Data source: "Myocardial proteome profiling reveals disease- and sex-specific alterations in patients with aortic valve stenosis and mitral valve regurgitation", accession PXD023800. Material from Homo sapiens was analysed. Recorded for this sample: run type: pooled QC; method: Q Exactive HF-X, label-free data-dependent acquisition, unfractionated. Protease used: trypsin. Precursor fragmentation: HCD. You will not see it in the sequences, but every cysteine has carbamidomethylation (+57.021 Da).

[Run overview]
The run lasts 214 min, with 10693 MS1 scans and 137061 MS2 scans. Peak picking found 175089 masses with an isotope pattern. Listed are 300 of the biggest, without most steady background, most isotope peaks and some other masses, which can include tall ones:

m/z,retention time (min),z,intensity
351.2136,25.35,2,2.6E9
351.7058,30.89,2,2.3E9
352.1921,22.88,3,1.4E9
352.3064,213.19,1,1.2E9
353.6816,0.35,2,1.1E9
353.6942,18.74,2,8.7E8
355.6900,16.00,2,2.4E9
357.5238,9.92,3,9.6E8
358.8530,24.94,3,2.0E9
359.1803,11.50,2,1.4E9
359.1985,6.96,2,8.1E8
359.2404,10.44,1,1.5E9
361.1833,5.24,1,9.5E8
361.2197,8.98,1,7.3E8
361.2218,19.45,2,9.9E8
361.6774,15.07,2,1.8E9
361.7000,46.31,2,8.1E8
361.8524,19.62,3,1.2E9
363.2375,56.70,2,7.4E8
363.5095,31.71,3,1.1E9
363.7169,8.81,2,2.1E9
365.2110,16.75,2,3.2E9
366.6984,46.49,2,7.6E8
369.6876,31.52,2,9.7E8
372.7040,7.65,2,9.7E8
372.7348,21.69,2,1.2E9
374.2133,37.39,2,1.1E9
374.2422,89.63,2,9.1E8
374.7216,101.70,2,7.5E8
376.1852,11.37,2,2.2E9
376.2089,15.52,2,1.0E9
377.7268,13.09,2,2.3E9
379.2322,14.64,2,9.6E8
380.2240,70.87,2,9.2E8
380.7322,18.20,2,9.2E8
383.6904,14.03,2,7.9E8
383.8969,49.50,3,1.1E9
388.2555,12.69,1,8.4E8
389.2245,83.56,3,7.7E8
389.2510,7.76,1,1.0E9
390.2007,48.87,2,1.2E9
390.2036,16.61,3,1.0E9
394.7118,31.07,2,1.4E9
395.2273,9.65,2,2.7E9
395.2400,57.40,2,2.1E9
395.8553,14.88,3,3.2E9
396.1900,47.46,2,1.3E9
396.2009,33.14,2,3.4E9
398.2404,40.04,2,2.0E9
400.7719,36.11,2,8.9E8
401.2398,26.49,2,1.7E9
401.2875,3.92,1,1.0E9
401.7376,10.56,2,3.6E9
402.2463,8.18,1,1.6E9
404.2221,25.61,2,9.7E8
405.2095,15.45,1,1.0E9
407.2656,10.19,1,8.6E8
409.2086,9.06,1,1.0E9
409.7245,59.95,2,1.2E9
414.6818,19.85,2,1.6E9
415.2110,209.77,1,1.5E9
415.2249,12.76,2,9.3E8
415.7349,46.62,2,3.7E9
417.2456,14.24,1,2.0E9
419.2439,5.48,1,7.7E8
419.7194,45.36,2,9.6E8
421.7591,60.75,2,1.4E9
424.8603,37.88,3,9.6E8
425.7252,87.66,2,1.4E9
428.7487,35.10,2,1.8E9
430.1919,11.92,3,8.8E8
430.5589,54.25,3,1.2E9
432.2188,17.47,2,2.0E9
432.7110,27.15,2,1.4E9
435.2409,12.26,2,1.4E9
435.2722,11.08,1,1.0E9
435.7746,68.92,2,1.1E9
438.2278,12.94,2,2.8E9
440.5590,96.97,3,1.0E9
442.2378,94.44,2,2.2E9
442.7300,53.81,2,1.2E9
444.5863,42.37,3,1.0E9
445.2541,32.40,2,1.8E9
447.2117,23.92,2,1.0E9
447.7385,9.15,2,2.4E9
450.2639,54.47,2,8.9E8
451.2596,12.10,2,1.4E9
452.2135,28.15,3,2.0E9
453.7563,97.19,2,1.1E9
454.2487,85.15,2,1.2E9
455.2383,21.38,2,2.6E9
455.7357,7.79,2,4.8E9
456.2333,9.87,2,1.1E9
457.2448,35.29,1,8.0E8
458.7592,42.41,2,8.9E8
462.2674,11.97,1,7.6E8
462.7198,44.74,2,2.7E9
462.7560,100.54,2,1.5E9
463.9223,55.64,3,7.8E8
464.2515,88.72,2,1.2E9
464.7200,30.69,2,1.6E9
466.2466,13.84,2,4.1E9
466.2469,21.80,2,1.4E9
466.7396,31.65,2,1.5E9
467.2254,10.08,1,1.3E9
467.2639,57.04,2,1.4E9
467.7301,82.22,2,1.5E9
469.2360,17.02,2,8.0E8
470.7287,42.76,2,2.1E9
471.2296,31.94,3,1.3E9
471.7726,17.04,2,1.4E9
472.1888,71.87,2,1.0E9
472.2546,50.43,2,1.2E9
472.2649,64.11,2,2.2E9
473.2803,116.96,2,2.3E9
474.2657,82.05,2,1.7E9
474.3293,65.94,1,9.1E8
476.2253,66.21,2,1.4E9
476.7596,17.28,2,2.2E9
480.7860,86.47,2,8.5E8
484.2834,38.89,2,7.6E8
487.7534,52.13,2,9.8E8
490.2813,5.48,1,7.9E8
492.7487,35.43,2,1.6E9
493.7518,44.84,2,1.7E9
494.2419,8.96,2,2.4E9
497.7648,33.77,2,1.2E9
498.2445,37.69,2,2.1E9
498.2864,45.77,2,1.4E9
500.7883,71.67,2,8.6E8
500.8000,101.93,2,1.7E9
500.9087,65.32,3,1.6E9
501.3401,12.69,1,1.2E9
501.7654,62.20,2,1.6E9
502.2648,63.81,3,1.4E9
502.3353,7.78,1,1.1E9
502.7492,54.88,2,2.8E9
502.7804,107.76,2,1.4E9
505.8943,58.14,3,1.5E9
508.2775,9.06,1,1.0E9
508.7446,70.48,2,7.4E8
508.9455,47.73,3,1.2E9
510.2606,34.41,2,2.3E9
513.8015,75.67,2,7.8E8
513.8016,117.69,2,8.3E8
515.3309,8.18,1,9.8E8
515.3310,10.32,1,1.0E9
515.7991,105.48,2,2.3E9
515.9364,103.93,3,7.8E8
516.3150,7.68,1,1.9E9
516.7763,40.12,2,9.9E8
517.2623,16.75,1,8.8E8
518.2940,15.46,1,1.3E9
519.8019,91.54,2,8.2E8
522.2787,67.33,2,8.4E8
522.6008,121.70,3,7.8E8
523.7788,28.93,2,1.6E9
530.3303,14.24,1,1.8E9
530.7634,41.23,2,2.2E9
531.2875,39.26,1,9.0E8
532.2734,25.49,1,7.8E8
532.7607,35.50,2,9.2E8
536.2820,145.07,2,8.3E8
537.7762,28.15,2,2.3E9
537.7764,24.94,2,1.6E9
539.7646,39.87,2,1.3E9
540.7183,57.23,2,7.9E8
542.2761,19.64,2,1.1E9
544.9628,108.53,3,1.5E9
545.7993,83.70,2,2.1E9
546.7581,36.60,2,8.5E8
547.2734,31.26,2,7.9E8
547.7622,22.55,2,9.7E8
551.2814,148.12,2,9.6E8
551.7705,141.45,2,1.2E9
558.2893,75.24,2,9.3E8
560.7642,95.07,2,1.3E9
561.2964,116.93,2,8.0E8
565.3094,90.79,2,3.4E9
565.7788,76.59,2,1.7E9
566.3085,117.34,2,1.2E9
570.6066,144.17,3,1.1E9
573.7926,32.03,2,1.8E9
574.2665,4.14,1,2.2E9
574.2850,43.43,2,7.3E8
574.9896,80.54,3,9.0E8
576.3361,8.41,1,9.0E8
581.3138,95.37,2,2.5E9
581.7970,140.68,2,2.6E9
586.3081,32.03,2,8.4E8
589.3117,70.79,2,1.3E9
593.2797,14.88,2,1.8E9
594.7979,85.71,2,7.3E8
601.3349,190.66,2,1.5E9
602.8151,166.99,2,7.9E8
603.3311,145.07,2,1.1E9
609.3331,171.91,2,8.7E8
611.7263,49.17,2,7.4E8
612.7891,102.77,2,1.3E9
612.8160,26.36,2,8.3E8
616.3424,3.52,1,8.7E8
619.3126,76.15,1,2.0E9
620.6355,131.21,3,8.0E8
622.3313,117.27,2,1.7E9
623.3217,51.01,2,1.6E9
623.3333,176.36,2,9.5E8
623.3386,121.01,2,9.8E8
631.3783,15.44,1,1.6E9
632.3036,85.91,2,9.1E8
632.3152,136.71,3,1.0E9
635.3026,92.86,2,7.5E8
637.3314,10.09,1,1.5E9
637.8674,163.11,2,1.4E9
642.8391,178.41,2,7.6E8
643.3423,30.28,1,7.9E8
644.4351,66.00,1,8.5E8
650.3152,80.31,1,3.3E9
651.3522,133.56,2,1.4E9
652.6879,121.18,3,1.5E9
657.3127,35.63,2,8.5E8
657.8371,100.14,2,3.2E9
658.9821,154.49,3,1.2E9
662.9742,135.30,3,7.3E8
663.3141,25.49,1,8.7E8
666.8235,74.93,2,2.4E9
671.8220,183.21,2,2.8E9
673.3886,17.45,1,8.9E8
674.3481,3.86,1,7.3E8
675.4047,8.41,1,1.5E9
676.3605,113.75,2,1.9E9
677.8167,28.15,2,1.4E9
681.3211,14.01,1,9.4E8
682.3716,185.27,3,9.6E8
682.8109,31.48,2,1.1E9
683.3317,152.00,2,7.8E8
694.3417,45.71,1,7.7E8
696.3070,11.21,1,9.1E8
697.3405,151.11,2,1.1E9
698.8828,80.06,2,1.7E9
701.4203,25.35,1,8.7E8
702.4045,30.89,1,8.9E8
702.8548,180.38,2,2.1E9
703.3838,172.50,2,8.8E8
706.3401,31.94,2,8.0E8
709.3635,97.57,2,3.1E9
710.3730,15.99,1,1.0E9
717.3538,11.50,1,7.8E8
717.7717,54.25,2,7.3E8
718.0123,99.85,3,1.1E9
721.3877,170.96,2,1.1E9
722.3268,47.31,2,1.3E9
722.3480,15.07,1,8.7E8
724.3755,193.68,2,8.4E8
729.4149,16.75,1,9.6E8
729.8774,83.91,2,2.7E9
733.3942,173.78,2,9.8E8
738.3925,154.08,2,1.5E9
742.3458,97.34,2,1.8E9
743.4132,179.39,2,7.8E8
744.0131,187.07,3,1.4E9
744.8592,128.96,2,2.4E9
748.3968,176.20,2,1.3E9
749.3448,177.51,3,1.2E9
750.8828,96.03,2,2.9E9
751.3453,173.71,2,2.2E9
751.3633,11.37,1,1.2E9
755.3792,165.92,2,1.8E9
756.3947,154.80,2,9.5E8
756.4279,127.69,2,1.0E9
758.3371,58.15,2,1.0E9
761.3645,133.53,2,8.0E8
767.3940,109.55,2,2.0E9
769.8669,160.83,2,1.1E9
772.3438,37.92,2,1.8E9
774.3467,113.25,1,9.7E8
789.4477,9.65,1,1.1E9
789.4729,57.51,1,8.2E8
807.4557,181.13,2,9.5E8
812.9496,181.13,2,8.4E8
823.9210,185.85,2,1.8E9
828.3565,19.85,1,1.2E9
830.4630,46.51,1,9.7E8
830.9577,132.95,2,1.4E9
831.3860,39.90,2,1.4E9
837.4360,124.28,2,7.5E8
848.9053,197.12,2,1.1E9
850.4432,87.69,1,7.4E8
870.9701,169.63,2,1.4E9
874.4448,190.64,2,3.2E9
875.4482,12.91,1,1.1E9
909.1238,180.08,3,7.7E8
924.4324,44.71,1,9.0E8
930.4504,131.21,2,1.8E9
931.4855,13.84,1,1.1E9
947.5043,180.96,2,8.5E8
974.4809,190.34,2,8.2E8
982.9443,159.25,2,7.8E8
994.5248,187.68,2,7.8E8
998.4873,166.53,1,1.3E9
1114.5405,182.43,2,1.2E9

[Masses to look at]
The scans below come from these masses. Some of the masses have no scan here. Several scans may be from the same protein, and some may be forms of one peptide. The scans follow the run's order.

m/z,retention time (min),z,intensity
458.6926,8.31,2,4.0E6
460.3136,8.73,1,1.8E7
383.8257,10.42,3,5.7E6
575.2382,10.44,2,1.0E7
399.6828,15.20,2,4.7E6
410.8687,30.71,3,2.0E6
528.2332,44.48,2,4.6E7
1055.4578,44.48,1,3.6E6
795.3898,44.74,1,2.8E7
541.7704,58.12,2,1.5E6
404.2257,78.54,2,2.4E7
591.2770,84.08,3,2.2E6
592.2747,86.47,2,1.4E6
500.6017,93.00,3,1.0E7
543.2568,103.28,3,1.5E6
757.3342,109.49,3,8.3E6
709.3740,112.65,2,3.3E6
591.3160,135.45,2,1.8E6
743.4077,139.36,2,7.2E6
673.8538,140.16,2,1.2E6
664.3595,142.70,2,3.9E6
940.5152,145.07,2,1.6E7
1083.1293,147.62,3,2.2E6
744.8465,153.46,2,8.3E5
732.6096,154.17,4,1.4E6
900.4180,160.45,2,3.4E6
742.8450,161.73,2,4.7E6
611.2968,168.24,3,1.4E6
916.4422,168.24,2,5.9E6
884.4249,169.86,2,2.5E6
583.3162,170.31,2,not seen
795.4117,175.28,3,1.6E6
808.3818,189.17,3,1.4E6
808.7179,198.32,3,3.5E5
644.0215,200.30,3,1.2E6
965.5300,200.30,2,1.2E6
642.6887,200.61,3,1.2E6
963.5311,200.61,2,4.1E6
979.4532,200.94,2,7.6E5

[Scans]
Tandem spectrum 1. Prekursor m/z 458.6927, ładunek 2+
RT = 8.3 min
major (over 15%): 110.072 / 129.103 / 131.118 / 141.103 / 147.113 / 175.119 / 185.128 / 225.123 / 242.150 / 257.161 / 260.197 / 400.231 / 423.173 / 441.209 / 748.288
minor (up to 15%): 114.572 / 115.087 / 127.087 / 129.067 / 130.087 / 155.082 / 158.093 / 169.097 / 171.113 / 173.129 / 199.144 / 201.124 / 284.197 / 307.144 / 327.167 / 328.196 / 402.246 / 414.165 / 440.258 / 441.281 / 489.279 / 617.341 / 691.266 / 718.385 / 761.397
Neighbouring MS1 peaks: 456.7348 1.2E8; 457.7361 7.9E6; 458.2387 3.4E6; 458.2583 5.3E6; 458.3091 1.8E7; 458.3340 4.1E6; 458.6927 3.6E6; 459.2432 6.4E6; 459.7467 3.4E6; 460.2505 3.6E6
Suggested sequence: APGSCHCK
Confidence: almost certain
From: Laminin subunit alpha-2 (LAMA2, P24043)
Peak assignments: immonium H 110.072; y(1)-H2O 129.103; y(1)-NH3 130.087; a(2) 141.103; y(1) 147.113; b(2) 169.097; y(2) 307.144; y(7)-H2O^2 414.165; y(7)^2 423.173; y(5) 691.266; y(6) 748.288

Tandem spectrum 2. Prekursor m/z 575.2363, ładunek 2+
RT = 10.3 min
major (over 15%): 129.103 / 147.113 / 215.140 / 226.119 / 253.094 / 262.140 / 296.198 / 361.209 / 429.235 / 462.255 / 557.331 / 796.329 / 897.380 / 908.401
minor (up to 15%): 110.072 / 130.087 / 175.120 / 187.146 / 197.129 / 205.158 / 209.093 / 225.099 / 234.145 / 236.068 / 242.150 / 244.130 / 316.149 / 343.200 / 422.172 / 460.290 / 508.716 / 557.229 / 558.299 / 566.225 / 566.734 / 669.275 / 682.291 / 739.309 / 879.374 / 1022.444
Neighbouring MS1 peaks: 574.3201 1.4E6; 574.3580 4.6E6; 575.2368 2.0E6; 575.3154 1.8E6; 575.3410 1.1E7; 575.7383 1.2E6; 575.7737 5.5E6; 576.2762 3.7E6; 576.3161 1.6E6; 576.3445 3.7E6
Suggested sequence: DHTGGPYCDK
Confidence: almost certain
From: Laminin subunit alpha-2 (LAMA2, P24043)
Peak assignments: immonium H 110.072; y(1)-H2O 129.103; y(1)-NH3 130.087; y(1) 147.113; a(2) 225.099; y(2)-H2O 244.130; b(2) 253.094; y(2) 262.140; y(3) 422.172; y(9)-H2O^2 508.716; prec-H2O^2 566.225; y(5) 682.291; y(6) 739.309; y(7) 796.329; y(8)-H2O 879.374; y(8) 897.380

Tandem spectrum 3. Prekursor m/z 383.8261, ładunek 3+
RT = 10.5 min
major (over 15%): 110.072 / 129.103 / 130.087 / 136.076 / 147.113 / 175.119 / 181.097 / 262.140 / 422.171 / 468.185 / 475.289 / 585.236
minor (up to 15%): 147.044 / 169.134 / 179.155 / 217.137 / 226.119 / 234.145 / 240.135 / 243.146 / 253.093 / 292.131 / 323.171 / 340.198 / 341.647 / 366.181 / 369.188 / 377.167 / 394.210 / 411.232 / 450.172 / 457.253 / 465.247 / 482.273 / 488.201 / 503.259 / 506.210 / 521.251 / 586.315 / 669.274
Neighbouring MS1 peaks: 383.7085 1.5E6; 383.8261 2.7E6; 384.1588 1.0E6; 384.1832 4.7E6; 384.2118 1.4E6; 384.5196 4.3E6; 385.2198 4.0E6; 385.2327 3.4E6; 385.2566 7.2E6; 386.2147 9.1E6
The same neutral mass as scan 2, in a different charge state and at about the same time. Shared peaks include that scan's b(2), y(1), y(2) and y(3).
Suggested sequence: DHTGGPYCDK
Confidence: almost certain
From: Laminin subunit alpha-2 (LAMA2, P24043)
Peak assignments: immonium H 110.072; y(1)-H2O 129.103; y(1)-NH3 130.087; immonium Y 136.076; y(1) 147.113; b(2) 253.093; y(2) 262.140; y(5)^2 341.647; y(3) 422.171; b(5)-H2O 450.172; b(5) 468.185; y(4) 585.236

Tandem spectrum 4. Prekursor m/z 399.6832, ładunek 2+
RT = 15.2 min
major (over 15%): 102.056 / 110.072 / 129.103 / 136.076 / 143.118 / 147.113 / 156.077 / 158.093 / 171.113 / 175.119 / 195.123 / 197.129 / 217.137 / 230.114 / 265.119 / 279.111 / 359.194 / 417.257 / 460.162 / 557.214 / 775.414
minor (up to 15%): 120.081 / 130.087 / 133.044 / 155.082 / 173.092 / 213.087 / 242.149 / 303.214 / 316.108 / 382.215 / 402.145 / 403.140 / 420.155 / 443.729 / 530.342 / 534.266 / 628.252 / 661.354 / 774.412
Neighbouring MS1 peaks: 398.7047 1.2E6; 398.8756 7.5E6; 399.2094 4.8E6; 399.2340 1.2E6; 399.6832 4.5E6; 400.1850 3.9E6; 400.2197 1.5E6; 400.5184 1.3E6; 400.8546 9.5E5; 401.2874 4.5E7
Suggested sequence: GLAPGSCH
Confidence: almost certain
From: Laminin subunit alpha-2 (LAMA2, P24043)
Peak assignments: immonium H 110.072; immonium C(cam) 133.044; a(2) 143.118; int PG 155.082; y(1) 156.077; b(2) 171.113; b(3) 242.149; y(5)^2 279.111; y(2) 316.108; int PGSC 402.145; y(3) 403.140; y(4) 460.162; y(5) 557.214; y(6) 628.252

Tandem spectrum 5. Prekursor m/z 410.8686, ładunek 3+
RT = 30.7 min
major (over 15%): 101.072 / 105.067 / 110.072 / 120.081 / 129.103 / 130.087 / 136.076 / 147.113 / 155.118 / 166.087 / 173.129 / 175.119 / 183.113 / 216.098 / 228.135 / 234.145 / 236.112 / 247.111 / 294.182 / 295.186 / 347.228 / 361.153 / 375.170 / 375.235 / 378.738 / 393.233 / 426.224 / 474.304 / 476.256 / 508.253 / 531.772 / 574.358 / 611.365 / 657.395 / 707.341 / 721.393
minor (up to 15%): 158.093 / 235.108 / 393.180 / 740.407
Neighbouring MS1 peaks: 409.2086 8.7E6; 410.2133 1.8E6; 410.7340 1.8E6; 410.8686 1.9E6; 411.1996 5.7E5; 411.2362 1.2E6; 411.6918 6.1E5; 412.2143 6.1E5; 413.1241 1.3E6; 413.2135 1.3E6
Suggested sequence: no confident match

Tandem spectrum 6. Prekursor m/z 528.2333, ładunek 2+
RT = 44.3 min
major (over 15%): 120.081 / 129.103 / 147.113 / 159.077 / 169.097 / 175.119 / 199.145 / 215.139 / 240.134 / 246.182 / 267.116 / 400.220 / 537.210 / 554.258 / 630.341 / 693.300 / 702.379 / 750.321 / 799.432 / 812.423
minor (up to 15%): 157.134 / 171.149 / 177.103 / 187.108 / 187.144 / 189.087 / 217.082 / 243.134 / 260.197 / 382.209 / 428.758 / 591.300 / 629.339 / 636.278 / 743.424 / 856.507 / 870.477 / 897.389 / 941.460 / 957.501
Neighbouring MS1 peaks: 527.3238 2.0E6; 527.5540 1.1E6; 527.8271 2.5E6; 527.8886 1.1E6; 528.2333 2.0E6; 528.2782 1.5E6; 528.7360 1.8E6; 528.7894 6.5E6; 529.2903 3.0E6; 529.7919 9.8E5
Suggested sequence: TGFGGVSCDR
Confidence: almost certain
From: Laminin subunit alpha-2 (LAMA2, P24043)
Peak assignments: immonium F 120.081; b(2) 159.077; y(1) 175.119; y(4) 537.210; y(5) 636.278; y(6) 693.300; y(7) 750.321; y(8) 897.389

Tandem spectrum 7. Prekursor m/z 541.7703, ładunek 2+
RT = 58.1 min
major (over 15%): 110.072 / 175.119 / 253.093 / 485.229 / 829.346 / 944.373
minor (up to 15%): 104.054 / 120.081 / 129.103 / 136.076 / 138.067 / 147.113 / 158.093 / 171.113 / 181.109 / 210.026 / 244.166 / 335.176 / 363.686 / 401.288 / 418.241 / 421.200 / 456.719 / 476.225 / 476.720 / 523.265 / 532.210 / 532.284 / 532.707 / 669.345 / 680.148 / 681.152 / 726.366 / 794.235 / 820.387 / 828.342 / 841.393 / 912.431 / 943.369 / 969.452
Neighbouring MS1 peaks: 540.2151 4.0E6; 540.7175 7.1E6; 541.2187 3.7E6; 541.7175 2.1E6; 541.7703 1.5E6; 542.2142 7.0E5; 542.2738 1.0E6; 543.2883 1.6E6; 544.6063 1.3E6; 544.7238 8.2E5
Suggested sequence: IGADGHNSGVR
Confidence: almost certain
From: Ubiquinone biosynthesis monooxygenase COQ6, mitochondrial (COQ6, Q9Y2Z9)
Peak assignments: immonium H 110.072; y(1)-NH3 158.093; b(2) 171.113; y(1) 175.119; y(6)^2 335.176; y(7)^2 363.686; y(4) 418.241; y(8)^2 421.200; y(9)^2 456.719; y(10)-H2O^2 476.225; y(10)-NH3^2 476.720; y(10)^2 485.229; y(5) 532.284; y(6) 669.345; y(7) 726.366; y(8) 841.393; y(9) 912.431; y(10) 969.452

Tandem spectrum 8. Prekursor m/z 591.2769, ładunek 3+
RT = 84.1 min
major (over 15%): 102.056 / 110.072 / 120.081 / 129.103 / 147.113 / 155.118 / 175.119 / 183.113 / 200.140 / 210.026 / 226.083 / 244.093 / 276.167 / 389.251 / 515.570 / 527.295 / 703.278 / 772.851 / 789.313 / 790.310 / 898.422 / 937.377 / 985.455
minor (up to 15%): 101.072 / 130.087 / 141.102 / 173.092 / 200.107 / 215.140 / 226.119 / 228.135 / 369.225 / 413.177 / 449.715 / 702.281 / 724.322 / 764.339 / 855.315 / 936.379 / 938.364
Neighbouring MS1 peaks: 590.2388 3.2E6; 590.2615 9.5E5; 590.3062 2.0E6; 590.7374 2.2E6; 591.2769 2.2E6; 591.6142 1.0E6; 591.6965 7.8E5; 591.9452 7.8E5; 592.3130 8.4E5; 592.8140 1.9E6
Suggested sequence: NIPSNNFSPTCHLDR
Confidence: highly likely
From: Laminin subunit alpha-2 (LAMA2, P24043)
Peak assignments: immonium H 110.072; immonium F 120.081; y(1) 175.119; a(2) 200.140; b(2) 228.135; int PSNN 413.177; y(7)^2 449.715; y(13)^3 515.570; y(12)^2 724.322; y(13)-NH3^2 764.339; y(13)^2 772.851; y(7) 898.422; y(8) 985.455

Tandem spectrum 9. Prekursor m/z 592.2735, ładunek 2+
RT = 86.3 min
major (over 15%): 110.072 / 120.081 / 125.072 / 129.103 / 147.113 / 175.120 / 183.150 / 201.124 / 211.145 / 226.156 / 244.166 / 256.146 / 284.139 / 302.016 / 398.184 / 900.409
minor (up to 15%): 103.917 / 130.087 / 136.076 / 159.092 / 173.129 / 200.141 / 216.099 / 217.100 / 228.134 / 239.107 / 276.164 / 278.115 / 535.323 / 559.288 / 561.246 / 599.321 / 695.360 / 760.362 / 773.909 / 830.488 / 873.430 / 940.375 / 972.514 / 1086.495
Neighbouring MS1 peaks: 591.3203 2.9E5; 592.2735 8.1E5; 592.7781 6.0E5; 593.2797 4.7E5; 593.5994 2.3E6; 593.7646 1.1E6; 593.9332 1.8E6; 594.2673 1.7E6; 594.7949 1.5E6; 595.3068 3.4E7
Suggested sequence: PWNYTYDPK
Confidence: almost certain
From: Glycogenin-1 (GYG1, P46976)
Peak assignments: y(1)-H2O 129.103; y(1)-NH3 130.087; immonium Y 136.076; y(1) 147.113; immonium W 159.092; y(2)-H2O 226.156; y(2) 244.166; a(2) 256.146; int NY 278.115; b(2) 284.139; b(3) 398.184; b(4) 561.246; y(7) 900.409; b(7) 940.375; y(8) 1086.495

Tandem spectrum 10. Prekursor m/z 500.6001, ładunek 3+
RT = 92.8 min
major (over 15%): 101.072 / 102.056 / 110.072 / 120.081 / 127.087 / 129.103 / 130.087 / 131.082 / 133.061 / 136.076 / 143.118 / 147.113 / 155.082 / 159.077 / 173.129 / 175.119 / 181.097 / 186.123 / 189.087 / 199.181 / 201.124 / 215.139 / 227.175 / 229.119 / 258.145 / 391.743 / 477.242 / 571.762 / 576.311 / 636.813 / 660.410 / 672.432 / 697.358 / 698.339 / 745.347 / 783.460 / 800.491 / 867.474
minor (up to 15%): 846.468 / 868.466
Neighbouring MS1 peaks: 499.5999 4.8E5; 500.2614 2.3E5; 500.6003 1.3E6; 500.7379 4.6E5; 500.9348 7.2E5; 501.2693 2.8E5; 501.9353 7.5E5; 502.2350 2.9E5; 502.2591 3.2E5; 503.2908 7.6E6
Suggested sequence: YQDLLAVEHQGVK
Confidence: about even
From: SET domain-containing protein 9 (SETD9, Q8NE22), if the peptide is right
Peak assignments: immonium Q 101.072; immonium E 102.056; immonium H 110.072; y(1)-H2O 129.103; y(1)-NH3 130.087; immonium Y 136.076; y(1) 147.113; y(6) 697.358; y(8) 867.474

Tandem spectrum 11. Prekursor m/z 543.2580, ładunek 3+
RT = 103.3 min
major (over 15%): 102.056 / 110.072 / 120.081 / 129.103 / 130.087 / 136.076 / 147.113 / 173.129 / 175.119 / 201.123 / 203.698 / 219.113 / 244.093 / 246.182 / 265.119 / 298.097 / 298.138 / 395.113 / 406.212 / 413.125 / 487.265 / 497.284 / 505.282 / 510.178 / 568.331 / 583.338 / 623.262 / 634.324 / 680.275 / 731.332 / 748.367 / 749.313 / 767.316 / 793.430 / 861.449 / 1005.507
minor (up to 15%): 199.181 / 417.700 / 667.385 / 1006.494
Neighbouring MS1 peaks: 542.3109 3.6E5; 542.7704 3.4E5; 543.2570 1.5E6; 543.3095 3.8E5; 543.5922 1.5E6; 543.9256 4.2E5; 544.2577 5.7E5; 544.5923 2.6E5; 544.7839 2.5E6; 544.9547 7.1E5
Suggested sequence: HCDPIGSLNEVCVK
Confidence: almost certain
From: Laminin subunit alpha-2 (LAMA2, P24043)
Peak assignments: immonium E 102.056; immonium H 110.072; y(1)-H2O 129.103; y(1)-NH3 130.087; y(1) 147.113; int SL-CO 173.129; int SL 201.123; int NE 244.093; y(2) 246.182; b(2) 298.097; b(3)-H2O 395.113; y(3) 406.212; b(3) 413.125; y(4) 505.282; b(4) 510.178; b(5) 623.262; y(5) 634.324; y(6) 748.367; b(7) 767.316; y(7) 861.449; y(9) 1005.507

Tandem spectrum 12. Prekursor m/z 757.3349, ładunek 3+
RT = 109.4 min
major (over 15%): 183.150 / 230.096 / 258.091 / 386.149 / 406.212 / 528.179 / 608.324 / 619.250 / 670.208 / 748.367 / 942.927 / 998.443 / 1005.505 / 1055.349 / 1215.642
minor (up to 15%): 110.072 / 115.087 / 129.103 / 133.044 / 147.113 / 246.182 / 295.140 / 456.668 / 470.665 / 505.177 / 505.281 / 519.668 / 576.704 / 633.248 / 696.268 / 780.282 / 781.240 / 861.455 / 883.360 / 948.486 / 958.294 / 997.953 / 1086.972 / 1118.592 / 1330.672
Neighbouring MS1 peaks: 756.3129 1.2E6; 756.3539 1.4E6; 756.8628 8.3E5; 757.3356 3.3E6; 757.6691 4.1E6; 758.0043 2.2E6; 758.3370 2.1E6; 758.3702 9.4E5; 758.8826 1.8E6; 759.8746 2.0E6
Compared with scan 11, this peptide measures about 642.23 Da heavier. The peaks in common include that scan's y(1), y(2), y(3), y(4), y(6), y(7) and y(9). Moved by the same mass: scan 11's b(3) to 1055.349 (b(8) here).
Suggested sequence: PCQPCHCDPIGSLNEVCVK
Confidence: almost certain
From: Laminin subunit alpha-2 (LAMA2, P24043)
Peak assignments: immonium H 110.072; y(1)-H2O 129.103; immonium C(cam) 133.044; y(1) 147.113; a(2) 230.096; y(2) 246.182; b(2) 258.091; b(3) 386.149; y(3) 406.212; b(7)^2 470.665; y(4) 505.281; b(8)-NH3^2 519.668; b(8)^2 528.179; b(9)^2 576.704; y(11)^2 608.324; b(10)^2 633.248; int PCHCD 670.208; b(12)-H2O^2 696.268; y(6) 748.367; y(7) 861.455; b(15)^2 883.360; y(16)^2 942.927; y(8) 948.486; y(17)-H2O^2 997.953; y(17)-NH3^2 998.443; y(9) 1005.505; b(8) 1055.349; y(18)^2 1086.972; y(10) 1118.592; y(11) 1215.642; y(12) 1330.672

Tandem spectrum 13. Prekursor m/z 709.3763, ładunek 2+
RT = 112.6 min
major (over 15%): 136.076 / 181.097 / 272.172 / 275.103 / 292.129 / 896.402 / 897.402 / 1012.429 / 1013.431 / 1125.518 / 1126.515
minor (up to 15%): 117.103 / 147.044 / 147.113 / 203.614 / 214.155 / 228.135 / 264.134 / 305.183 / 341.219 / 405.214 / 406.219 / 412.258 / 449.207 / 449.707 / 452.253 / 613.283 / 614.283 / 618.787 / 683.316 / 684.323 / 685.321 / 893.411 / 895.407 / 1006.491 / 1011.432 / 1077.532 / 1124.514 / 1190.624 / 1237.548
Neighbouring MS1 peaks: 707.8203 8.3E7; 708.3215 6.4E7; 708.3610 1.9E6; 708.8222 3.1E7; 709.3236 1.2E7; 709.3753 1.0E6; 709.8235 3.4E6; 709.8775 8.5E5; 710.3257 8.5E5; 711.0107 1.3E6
Suggested sequence: VQIALAQYSGDPR
Confidence: highly likely
From: Collagen alpha-1(XII) chain (COL12A1, Q99715)
Peak assignments: immonium Y 136.076; b(2) 228.135; y(2) 272.172; b(3) 341.219; b(4) 412.258; y(8) 893.411; y(9) 1006.491; y(10) 1077.532; y(11) 1190.624
Likely also present: YQIDPDACFSAK, 2+, precursor 707.82. Ions: y(1) 147.113; b(2) 292.129; y(3) 305.183; b(3) 405.214; y(4) 452.253; y(6) 683.316

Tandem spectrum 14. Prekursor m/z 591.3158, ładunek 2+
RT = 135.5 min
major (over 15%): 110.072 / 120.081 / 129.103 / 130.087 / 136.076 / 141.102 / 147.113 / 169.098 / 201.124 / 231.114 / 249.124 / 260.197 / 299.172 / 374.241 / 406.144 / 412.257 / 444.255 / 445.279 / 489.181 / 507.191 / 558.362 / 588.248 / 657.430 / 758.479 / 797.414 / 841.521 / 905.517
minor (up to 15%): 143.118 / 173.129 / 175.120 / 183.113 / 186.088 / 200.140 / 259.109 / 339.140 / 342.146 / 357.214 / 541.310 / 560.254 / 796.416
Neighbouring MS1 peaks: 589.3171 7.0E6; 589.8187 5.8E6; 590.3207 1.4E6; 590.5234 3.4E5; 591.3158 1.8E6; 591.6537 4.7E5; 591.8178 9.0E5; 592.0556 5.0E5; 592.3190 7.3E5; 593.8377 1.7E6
Suggested sequence: EFM[+15.9949]TVLANLK
Confidence: almost certain
From: Laminin subunit alpha-2 (LAMA2, P24043)
Peak assignments: immonium F 120.081; y(1)-H2O 129.103; y(1)-NH3 130.087; y(1) 147.113; int TV-CO 173.129; int TV-H2O 183.113; int AN 186.088; int TV 201.124; a(2) 249.124; b(2)-H2O 259.109; y(2) 260.197; int LAN 299.172; y(3)-NH3 357.214; y(3) 374.241; b(3)-H2O 406.144; int LANL 412.257; y(8)-H2O^2 444.255; y(4) 445.279; b(4)-H2O 507.191; y(5) 558.362; y(6) 657.430; y(7) 758.479; y(8)-CH4SO 841.521; y(8) 905.517

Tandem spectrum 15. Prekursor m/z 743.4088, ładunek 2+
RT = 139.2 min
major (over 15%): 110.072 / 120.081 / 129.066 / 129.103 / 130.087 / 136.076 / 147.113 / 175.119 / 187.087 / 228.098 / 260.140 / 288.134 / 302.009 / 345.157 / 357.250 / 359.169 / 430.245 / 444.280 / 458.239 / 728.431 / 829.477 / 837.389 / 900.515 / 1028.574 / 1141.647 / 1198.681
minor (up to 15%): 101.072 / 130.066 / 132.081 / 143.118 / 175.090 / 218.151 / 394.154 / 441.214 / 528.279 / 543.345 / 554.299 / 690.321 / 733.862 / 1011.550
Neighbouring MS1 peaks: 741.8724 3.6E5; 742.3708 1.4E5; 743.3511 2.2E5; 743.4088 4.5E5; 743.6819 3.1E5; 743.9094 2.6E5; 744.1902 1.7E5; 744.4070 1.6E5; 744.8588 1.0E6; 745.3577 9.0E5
Suggested sequence: TWGLQATNAVSPLK
Confidence: almost certain
From: Ubiquinone biosynthesis monooxygenase COQ6, mitochondrial (COQ6, Q9Y2Z9)
Peak assignments: immonium Q 101.072; y(1)-H2O 129.103; y(1)-NH3 130.087; y(1) 147.113; a(2) 260.140; b(2) 288.134; b(3) 345.157; y(3) 357.250; a(4) 430.245; y(4) 444.280; b(4) 458.239; y(5) 543.345; y(7) 728.431; y(8) 829.477; y(9) 900.515; y(10)-NH3 1011.550; y(10) 1028.574; y(12) 1198.681

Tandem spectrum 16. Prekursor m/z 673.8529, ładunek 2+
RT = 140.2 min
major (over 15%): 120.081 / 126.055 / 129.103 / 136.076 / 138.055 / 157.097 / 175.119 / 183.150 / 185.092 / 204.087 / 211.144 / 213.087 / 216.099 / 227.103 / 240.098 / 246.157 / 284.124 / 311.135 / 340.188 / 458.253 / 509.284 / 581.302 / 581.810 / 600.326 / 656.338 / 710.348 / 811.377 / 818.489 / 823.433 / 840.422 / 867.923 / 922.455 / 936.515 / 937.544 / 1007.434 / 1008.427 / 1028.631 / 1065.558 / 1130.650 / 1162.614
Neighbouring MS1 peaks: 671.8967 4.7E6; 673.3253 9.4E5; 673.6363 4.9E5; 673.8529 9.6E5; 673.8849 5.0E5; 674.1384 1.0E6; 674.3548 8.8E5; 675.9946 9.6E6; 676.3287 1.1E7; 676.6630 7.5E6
Suggested sequence: PSPELLEFTSAR
Confidence: almost certain
From: Laminin subunit alpha-2 (LAMA2, P24043)
Peak assignments: immonium F 120.081; a(2) 157.097; y(1) 175.119; b(2) 185.092; y(2) 246.157; int PEL 340.188; y(5) 581.302; y(10)^2 581.810; y(6) 710.348; y(7) 823.433; y(8) 936.515; y(9) 1065.558; y(10) 1162.614

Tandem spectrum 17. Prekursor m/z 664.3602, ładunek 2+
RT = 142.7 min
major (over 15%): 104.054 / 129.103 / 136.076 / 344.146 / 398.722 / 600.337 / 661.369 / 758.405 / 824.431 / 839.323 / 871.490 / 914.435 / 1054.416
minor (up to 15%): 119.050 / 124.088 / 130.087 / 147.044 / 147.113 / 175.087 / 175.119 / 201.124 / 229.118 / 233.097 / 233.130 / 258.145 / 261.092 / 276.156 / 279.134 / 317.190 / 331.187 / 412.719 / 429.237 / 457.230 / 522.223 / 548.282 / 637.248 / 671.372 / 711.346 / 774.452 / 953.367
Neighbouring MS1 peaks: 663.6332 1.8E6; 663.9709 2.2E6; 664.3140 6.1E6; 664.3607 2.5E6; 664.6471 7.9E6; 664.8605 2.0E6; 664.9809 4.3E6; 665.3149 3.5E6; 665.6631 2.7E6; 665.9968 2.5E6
Suggested sequence: IDDILSAPDLQK
Confidence: almost certain
From: Armadillo repeat-containing X-linked protein 1 (ARMCX1, Q9P291)
Peak assignments: y(1)-H2O 129.103; y(1)-NH3 130.087; y(1) 147.113; a(2) 201.124; b(2) 229.118; y(2)-NH3 258.145; b(3) 344.146; a(4) 429.237; b(4) 457.230; y(5) 600.337; y(6) 671.372; y(7) 758.405; y(8) 871.490

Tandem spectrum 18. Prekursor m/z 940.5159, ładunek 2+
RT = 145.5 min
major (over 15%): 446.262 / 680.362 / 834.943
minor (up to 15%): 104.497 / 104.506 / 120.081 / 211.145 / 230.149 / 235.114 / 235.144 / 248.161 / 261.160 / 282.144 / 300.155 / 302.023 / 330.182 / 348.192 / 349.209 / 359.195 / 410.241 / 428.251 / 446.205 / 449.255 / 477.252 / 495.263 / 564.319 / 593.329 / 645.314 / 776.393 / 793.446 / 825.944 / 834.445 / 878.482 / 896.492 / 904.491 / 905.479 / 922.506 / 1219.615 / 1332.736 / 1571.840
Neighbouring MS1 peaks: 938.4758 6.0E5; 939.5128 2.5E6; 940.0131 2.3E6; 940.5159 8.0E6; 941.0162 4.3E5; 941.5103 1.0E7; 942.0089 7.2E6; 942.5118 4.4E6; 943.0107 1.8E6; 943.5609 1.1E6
Suggested sequence: no reliable match

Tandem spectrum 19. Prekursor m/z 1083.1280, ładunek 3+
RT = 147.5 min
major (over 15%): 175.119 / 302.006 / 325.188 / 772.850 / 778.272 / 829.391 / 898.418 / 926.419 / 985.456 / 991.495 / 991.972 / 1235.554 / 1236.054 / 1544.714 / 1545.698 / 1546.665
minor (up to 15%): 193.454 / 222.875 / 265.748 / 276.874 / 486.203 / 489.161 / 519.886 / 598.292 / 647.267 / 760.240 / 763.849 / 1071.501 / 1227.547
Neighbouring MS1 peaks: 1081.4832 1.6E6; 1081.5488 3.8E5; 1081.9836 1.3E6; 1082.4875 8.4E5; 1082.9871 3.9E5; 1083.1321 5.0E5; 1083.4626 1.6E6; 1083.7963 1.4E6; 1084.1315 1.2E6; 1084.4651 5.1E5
Against scan 8, the neutral mass is about 1475.55 Da heavier. Shared peaks include scan 8's y(1), y(7), y(8) and y(13)^2.
Suggested sequence: GTSEDCQPCACPLNIPSNNFSPTCHLDR
Confidence: highly likely
From: Laminin subunit alpha-2 (LAMA2, P24043)
Peak assignments: y(1) 175.119; int PLN 325.188; int PCAC 489.161; y(13)-H2O^2 763.849; y(13)^2 772.850; b(7) 778.272; y(14)^2 829.391; y(7) 898.418; y(8) 985.456; y(17)^2 991.495; y(18)^2 1071.501; y(21)^2 1235.554; y(21)^2 M+1 1236.054; y(13) 1544.714

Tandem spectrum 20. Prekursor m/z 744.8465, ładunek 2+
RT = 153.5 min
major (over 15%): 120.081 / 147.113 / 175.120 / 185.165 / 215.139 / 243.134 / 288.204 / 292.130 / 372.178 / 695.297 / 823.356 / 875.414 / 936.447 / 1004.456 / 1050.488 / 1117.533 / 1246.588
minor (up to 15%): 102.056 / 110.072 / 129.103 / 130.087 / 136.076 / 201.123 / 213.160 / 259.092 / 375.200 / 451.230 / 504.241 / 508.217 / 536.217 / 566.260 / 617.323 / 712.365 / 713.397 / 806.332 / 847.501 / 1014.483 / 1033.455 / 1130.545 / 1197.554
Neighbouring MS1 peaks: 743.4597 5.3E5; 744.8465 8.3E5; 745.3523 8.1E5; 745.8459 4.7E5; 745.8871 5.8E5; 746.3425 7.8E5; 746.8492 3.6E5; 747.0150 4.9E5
Suggested sequence: SGFFNLQEDNW[+3.9949]K
Confidence: highly likely
From: Laminin subunit alpha-2 (LAMA2, P24043)
Peak assignments: immonium E 102.056; immonium F 120.081; y(1)-H2O 129.103; y(1)-NH3 130.087; y(1) 147.113; b(3) 292.130; y(3) 451.230; b(5)-NH3 536.217; y(4) 566.260; y(5) 695.297; y(6)-NH3 806.332; y(6) 823.356; y(7) 936.447; y(8)-NH3 1033.455; y(8) 1050.488; y(9) 1197.554

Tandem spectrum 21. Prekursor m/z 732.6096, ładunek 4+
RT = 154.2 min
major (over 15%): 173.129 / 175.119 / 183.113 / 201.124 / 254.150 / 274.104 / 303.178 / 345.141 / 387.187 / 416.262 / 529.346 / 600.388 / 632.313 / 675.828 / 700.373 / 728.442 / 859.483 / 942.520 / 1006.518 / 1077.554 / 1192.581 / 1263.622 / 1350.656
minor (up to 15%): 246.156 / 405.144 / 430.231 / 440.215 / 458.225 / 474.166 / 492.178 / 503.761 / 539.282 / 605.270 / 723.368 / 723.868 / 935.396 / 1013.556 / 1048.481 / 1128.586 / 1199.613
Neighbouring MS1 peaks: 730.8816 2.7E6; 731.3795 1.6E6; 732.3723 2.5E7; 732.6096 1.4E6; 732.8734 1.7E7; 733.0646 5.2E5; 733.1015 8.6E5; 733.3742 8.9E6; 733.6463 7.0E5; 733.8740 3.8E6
Suggested sequence: no confident match

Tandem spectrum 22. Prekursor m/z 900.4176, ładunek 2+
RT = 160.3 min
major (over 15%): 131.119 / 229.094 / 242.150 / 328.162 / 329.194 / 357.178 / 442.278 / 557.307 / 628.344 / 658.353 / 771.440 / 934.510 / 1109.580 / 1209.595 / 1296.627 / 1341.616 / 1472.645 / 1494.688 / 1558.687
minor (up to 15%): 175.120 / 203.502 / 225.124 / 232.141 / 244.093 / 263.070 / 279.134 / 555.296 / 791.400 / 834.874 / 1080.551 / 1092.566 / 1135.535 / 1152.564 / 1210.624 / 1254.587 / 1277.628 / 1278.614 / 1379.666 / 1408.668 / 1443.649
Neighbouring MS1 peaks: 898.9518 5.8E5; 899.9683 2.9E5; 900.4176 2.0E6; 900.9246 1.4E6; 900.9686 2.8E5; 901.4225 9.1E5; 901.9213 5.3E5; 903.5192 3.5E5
Suggested sequence: IQDM[+15.9949]SGW[+31.9898]YLTDLPGR
Confidence: highly likely
From: Laminin subunit alpha-2 (LAMA2, P24043)
Peak assignments: y(1) 175.120; b(2)-NH3 225.124; y(2) 232.141; b(2) 242.150; int QD 244.093; int DM[+15.9949] 263.070; y(3) 329.194; b(3) 357.178; y(4) 442.278; y(5) 557.307; y(6) 658.353; y(7) 771.440; y(14)-H2O^2 834.874; y(8) 934.510; y(9)-NH3 1135.535; y(9) 1152.564; y(10) 1209.595; y(11)-H2O 1278.614; y(11) 1296.627; y(12)-CH4SO 1379.666; y(13)-CH4SO 1494.688; y(13) 1558.687

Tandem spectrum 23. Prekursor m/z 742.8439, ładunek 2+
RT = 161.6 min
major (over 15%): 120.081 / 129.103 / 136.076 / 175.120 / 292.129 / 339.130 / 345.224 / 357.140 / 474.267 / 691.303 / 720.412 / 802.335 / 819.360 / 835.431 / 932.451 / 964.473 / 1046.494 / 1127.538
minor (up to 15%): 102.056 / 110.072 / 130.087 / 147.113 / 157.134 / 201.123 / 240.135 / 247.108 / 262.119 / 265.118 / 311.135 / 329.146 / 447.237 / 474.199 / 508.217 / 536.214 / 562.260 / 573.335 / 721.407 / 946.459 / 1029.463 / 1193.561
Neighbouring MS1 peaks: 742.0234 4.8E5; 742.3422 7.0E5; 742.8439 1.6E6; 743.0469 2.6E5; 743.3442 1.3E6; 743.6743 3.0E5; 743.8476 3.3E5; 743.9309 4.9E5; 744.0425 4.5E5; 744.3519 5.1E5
Relative to scan 20, the neutral mass is about 4.01 Da lighter. The peaks in common include scan 20's b(3) and y(1). Shifted by that mass: scan 20's y(4) to 562.260, y(5) to 691.303, y(6) to 819.360, y(7) to 932.451, y(8) to 1046.494.
Suggested sequence: SGFFNLQEDNWK
Confidence: almost certain
From: Laminin subunit alpha-2 (LAMA2, P24043)
Peak assignments: immonium E 102.056; immonium F 120.081; y(1)-H2O 129.103; y(1)-NH3 130.087; y(1) 147.113; int FN 262.119; b(3) 292.129; y(3) 447.237; b(5)-NH3 536.214; y(4) 562.260; y(5) 691.303; y(6)-NH3 802.335; y(6) 819.360; y(7) 932.451; y(8)-NH3 1029.463; y(8) 1046.494; y(9) 1193.561

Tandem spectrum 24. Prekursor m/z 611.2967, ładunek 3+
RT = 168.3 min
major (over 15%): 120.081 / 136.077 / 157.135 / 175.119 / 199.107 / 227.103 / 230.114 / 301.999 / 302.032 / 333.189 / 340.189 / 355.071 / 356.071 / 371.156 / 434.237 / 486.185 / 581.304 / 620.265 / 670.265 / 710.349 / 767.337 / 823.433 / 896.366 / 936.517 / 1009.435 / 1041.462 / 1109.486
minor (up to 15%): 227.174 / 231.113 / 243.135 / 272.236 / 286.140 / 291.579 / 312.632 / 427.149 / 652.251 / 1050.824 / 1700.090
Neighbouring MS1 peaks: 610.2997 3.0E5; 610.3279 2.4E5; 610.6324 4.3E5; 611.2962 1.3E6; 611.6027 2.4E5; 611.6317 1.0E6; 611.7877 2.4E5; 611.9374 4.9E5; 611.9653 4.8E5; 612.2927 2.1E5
Relative to scan 16, the neutral mass is about 485.18 Da heavier. Shared peaks include scan 16's y(1), y(5), y(6), y(7) and y(8). Moved by the same mass: that scan's b(2) to 670.265 (b(7) here).
Suggested sequence: PSADDPSPELLEFTSAR
Confidence: almost certain
From: Laminin subunit alpha-2 (LAMA2, P24043)
Peak assignments: immonium F 120.081; y(1) 175.119; int PE-CO 199.107; int PE 227.103; int LL 227.174; int EL 243.135; y(3) 333.189; int PEL 340.189; b(4) 371.156; y(4) 434.237; b(5) 486.185; y(5) 581.304; b(7) 670.265; y(6) 710.349; y(7) 823.433; b(9) 896.366; y(8) 936.517

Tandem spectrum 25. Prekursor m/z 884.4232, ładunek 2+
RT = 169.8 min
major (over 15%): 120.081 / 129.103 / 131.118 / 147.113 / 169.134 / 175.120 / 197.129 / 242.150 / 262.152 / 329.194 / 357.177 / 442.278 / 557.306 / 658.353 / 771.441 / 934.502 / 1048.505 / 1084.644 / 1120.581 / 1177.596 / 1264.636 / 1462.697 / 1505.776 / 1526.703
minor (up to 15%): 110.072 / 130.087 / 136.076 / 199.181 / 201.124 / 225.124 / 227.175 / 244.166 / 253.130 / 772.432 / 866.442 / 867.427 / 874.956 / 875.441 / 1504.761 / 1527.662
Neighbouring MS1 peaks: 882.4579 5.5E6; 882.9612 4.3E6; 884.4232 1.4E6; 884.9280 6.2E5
Relative to scan 22, this peptide measures about 31.99 Da lighter. The peaks in common include that scan's b(3), y(1), y(3), y(4), y(5), y(6), y(7) and y(8). Moved by the same mass: that scan's y(9) to 1120.581, y(10) to 1177.596, y(11) to 1264.636, y(13) to 1526.703.
Suggested sequence: IQDM[+15.9949]SGWYLTDLPGR
Confidence: almost certain
From: Laminin subunit alpha-2 (LAMA2, P24043)
Peak assignments: immonium Y 136.076; y(1) 175.120; b(2)-NH3 225.124; b(2) 242.150; y(3) 329.194; b(3) 357.177; y(4) 442.278; y(5) 557.306; y(6) 658.353; y(7) 771.441; y(8) 934.502; y(9) 1120.581; y(10) 1177.596; y(11) 1264.636; y(13)-CH4SO 1462.697; y(13) 1526.703

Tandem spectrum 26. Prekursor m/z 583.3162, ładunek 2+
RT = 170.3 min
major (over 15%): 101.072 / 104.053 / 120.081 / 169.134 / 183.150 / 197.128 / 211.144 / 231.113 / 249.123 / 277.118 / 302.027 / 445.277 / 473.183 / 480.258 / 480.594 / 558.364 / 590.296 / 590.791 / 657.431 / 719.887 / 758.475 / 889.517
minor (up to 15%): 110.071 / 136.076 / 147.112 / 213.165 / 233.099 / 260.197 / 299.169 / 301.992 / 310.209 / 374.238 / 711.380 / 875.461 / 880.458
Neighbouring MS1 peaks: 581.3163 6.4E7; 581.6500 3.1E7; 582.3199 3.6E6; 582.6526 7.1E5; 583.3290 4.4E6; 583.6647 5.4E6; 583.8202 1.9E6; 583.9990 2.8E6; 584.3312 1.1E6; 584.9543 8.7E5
Relative to scan 14, the neutral mass is about 16.00 Da lighter. Recurring here: scan 14's y(1), y(2), y(3), y(4), y(5), y(6) and y(7). Shifted by that mass: that scan's y(8) to 889.517.
Suggested sequence: EFMTVLANLK
Confidence: almost certain
From: Laminin subunit alpha-2 (LAMA2, P24043)
Peak assignments: immonium M 104.053; immonium F 120.081; y(1) 147.112; a(2) 249.123; y(2) 260.197; b(2) 277.118; int LAN 299.169; y(3) 374.238; y(4) 445.277; y(5) 558.364; y(6) 657.431; y(7) 758.475; y(8) 889.517

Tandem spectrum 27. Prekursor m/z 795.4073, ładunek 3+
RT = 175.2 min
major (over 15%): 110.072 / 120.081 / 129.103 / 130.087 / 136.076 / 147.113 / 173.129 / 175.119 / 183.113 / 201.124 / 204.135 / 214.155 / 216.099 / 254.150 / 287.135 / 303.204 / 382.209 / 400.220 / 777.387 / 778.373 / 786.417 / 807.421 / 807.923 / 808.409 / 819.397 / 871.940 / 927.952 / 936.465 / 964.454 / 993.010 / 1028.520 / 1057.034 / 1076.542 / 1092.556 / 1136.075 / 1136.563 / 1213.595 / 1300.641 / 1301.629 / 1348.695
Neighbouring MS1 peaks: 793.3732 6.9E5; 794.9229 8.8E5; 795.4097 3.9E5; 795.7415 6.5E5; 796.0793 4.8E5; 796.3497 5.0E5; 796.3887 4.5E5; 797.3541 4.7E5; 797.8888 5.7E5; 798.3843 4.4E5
Suggested sequence: ISAGAIEESILSHGTVADCAVVGK
Confidence: almost certain
From: Acyl-CoA synthetase short-chain family member 3, mitochondrial (ACSS3, Q9H6R3)
Peak assignments: immonium H 110.072; y(1)-H2O 129.103; y(1)-NH3 130.087; y(1) 147.113; a(2) 173.129; b(2)-H2O 183.113; b(2) 201.124; y(2) 204.135; int SAG 216.099; b(3)-H2O 254.150; int SAGA 287.135; y(3) 303.204; b(5)-H2O 382.209; b(5) 400.220; y(16)^2 807.421; y(16)^2 M+1 807.923; y(8) 819.397; y(17)^2 871.940; y(18)-NH3^2 927.952; y(18)^2 936.465; y(19)^2 993.010; y(20)^2 1028.520; y(21)^2 1057.034; y(11) 1076.542; y(22)^2 1092.556; y(23)^2 1136.075; y(12) 1213.595; y(13) 1300.641

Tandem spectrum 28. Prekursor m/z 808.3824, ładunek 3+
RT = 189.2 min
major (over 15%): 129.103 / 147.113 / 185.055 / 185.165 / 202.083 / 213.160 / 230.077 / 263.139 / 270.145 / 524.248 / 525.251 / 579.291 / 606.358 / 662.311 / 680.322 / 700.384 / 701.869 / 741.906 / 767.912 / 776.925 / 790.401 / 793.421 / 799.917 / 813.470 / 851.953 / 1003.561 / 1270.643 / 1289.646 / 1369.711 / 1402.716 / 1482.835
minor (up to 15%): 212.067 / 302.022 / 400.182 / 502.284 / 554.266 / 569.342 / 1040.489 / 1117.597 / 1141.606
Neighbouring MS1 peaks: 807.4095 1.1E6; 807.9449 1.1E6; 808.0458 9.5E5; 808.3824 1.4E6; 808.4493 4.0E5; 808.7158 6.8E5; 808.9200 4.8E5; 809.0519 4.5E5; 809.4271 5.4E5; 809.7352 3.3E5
Suggested sequence: DNLDDM[+15.9949]GYIVENDVIMHALTK as its M+1 isotope
Confidence: almost certain
From: Ubiquinone biosynthesis monooxygenase COQ6, mitochondrial (COQ6, Q9Y2Z9)
Peak assignments: y(1)-H2O 129.103; y(1) 147.113; a(2) 202.083; b(2)-H2O 212.067; b(2) 230.077; y(5) 569.342; y(6) 700.384; y(13)^2 741.906; y(7) 813.470; y(15)^2 851.953; y(18)^2 1040.489; y(10) 1141.606; y(11) 1270.643; y(12) 1369.711

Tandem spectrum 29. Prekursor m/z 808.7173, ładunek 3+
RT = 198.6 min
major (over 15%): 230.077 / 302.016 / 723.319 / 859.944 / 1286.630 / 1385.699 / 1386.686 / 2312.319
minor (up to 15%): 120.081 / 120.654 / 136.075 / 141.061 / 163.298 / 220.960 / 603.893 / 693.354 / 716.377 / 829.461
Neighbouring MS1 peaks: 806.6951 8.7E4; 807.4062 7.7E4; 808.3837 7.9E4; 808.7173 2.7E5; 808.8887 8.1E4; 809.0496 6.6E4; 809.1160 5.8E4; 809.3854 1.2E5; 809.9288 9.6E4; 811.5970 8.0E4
Suggested sequence: DNLDDMGYIVENDVIM[+15.9949]HALTK as its M+2 isotope
Confidence: more likely than not
Close rivals: DNLDDMGYIVENDVIMH[+15.9949]ALTK as its M+2 isotope (less likely)
Same sequence; the site is what is uncertain.
From: Ubiquinone biosynthesis monooxygenase COQ6, mitochondrial (COQ6, Q9Y2Z9)
Peak assignments under the best match: immonium Y 136.075; b(2) 230.077; y(12)^2 693.354; y(6) 716.377; y(7) 829.461; y(15)^2 859.944; y(12) 1385.699

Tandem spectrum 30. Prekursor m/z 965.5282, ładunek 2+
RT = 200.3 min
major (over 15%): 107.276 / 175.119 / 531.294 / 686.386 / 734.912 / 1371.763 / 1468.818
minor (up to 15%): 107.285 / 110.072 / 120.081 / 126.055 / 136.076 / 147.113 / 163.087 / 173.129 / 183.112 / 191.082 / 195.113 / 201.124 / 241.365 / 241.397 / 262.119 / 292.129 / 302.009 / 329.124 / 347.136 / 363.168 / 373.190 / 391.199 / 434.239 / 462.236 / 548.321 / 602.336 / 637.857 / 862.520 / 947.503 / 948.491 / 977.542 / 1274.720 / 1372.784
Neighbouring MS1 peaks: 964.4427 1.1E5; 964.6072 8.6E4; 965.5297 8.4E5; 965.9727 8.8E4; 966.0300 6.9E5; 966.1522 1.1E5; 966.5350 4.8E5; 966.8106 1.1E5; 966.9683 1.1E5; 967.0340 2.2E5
Suggested sequence: VTW[+3.9949]APPPSIDLTNFLVR
Confidence: highly likely
From: Fibronectin (FN1, P02751)
Peak assignments: immonium F 120.081; a(2) 173.129; y(1) 175.119; b(2)-H2O 183.112; int PP 195.113; b(2) 201.124; int W[+3.9949]A 262.119; int TW[+3.9949] 292.129; int TW[+3.9949]A 363.168; b(3)-H2O 373.190; b(3) 391.199; a(4) 434.239; b(4) 462.236; y(11)^2 637.857; y(12)^2 686.386; y(13)^2 734.912; y(7) 862.520; y(8) 977.542; y(11) 1274.720; y(12) 1371.763; y(13) 1468.818

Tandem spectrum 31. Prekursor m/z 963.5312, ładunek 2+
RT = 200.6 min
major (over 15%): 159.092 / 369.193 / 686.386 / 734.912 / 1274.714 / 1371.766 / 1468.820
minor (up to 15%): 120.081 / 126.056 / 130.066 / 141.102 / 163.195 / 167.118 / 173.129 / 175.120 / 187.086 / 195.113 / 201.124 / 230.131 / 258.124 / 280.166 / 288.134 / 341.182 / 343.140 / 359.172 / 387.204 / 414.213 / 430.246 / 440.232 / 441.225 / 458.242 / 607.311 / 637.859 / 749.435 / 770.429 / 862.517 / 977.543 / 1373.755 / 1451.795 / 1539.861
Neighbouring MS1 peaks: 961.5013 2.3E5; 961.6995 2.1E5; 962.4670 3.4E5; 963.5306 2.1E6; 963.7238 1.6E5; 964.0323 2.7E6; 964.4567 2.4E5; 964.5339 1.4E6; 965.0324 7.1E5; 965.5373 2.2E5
Against scan 30, the neutral mass is about 3.99 Da lighter. The peaks in common include scan 30's y(7), y(8), y(11), y(11)^2, y(12), y(12)^2, y(13) and y(13)^2. Shifted by that mass: that scan's b(3) to 387.204, b(4) to 458.242.
Suggested sequence: VTWAPPPSIDLTNFLVR
Confidence: almost certain
From: Fibronectin (FN1, P02751)
Peak assignments: immonium F 120.081; immonium W 159.092; int PP-CO 167.118; a(2) 173.129; y(1) 175.120; int PP 195.113; b(2) 201.124; int WA-CO 230.131; int WA 258.124; int TW 288.134; int TWA 359.172; b(3)-H2O 369.193; b(3) 387.204; a(4) 430.246; b(4)-H2O 440.232; b(4) 458.242; int PPPSID 607.311; y(11)^2 637.859; y(12)^2 686.386; y(13)^2 734.912; y(6) 749.435; y(14)^2 770.429; y(7) 862.517; y(8) 977.543; y(11) 1274.714; y(12) 1371.766; y(13)-NH3 1451.795; y(13) 1468.820; y(14) 1539.861

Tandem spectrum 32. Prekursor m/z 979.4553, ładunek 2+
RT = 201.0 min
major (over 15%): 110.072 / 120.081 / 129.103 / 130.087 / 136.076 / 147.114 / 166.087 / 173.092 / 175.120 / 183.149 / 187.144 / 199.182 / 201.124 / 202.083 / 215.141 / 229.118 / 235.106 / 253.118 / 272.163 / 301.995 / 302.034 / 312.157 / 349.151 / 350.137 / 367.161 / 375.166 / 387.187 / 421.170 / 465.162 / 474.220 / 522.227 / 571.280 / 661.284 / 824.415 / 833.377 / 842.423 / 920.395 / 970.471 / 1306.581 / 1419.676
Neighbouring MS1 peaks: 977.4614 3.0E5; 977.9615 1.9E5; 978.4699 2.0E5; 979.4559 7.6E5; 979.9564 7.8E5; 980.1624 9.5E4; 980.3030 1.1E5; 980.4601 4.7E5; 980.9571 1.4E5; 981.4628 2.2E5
Suggested sequence: TGLDSPTGIDFSDITANSF
Confidence: almost certain
From: Fibronectin (FN1, P02751)
Peak assignments: immonium F 120.081; y(1) 166.087; int TA 173.092; int IT-CO 187.144; int LD-CO 201.124; int NS 202.083; int IT 215.141; int LD 229.118; y(2)-H2O 235.106; y(2) 253.118; b(3) 272.163; y(3)-H2O 349.151; y(3)-NH3 350.137; y(3) 367.161; b(4) 387.187; y(4)-NH3 421.170; int DFSD 465.162; b(5) 474.220; y(5)-NH3 522.227; b(6) 571.280; b(9)-H2O 824.415; b(9) 842.423; b(13) 1306.581; b(14) 1419.676

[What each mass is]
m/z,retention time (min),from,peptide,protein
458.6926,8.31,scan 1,APGSCHCK,LAMA2
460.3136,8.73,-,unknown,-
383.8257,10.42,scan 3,DHTGGPYCDK,LAMA2
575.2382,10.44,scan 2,DHTGGPYCDK,LAMA2
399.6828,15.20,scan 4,GLAPGSCH,LAMA2
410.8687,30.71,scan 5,unknown,-
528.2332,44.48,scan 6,TGFGGVSCDR,LAMA2
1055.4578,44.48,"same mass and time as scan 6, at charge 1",TGFGGVSCDR,LAMA2
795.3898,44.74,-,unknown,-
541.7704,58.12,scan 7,IGADGHNSGVR,COQ6
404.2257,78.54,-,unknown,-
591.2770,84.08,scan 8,NIPSNNFSPTCHLDR,LAMA2
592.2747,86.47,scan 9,PWNYTYDPK,GYG1
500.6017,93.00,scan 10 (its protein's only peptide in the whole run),YQDLLAVEHQGVK (uncertain),"SETD9, if the peptide is right (rests on one peptide)"
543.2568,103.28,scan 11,HCDPIGSLNEVCVK,LAMA2
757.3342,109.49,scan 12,PCQPCHCDPIGSLNEVCVK,LAMA2
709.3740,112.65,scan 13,VQIALAQYSGDPR,COL12A1
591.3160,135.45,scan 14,EFM[+15.9949]TVLANLK,LAMA2
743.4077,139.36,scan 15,TWGLQATNAVSPLK,COQ6
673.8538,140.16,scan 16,PSPELLEFTSAR,LAMA2
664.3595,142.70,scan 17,IDDILSAPDLQK,ARMCX1
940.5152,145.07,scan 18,unknown,-
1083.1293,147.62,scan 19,GTSEDCQPCACPLNIPSNNFSPTCHLDR,LAMA2
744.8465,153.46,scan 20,SGFFNLQEDNW[+3.9949]K,LAMA2
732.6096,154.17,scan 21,unknown,-
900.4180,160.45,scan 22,IQDM[+15.9949]SGW[+31.9898]YLTDLPGR,LAMA2
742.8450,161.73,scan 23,SGFFNLQEDNWK,LAMA2
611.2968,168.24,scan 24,PSADDPSPELLEFTSAR,LAMA2
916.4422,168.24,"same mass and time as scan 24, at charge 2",PSADDPSPELLEFTSAR,LAMA2
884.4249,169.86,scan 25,IQDM[+15.9949]SGWYLTDLPGR,LAMA2
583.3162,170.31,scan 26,EFMTVLANLK,LAMA2
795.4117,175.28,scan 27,ISAGAIEESILSHGTVADCAVVGK,ACSS3
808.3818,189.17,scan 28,DNLDDM[+15.9949]GYIVENDVIMHALTK as its M+1 isotope,COQ6
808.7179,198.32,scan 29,DNLDDMGYIVENDVIM[+15.9949]HALTK as its M+2 isotope (site uncertain),COQ6
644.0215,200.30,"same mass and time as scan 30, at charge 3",VTW[+3.9949]APPPSIDLTNFLVR,FN1
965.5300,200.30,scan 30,VTW[+3.9949]APPPSIDLTNFLVR,FN1
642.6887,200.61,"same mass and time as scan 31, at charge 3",VTWAPPPSIDLTNFLVR,FN1
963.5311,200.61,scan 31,VTWAPPPSIDLTNFLVR,FN1
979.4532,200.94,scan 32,TGLDSPTGIDFSDITANSF,FN1

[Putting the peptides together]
- Scans 1, 2, 3, 4, 6, 8, 11, 12, 14, 16, 19, 20, 22, 23, 24, 25 and 26: 13 peptides of Laminin subunit alpha-2 (LAMA2, P24043). These scans cover residues 223-239, 410-428, 436-455, 502-513, 537-551, 673-682, 778-787 and 799-826 of its 3122 residues.
- Scans 7, 15, 28 and 29: 3 peptides of Ubiquinone biosynthesis monooxygenase COQ6, mitochondrial (COQ6, Q9Y2Z9). These scans cover residues 134-154, 205-215 and 446-459 of its 468 residues.
- Scans 30, 31 and 32: 2 peptides of Fibronectin (FN1, P02751). These scans cover residues 1376-1392 and 1447-1465 of its 2477 residues.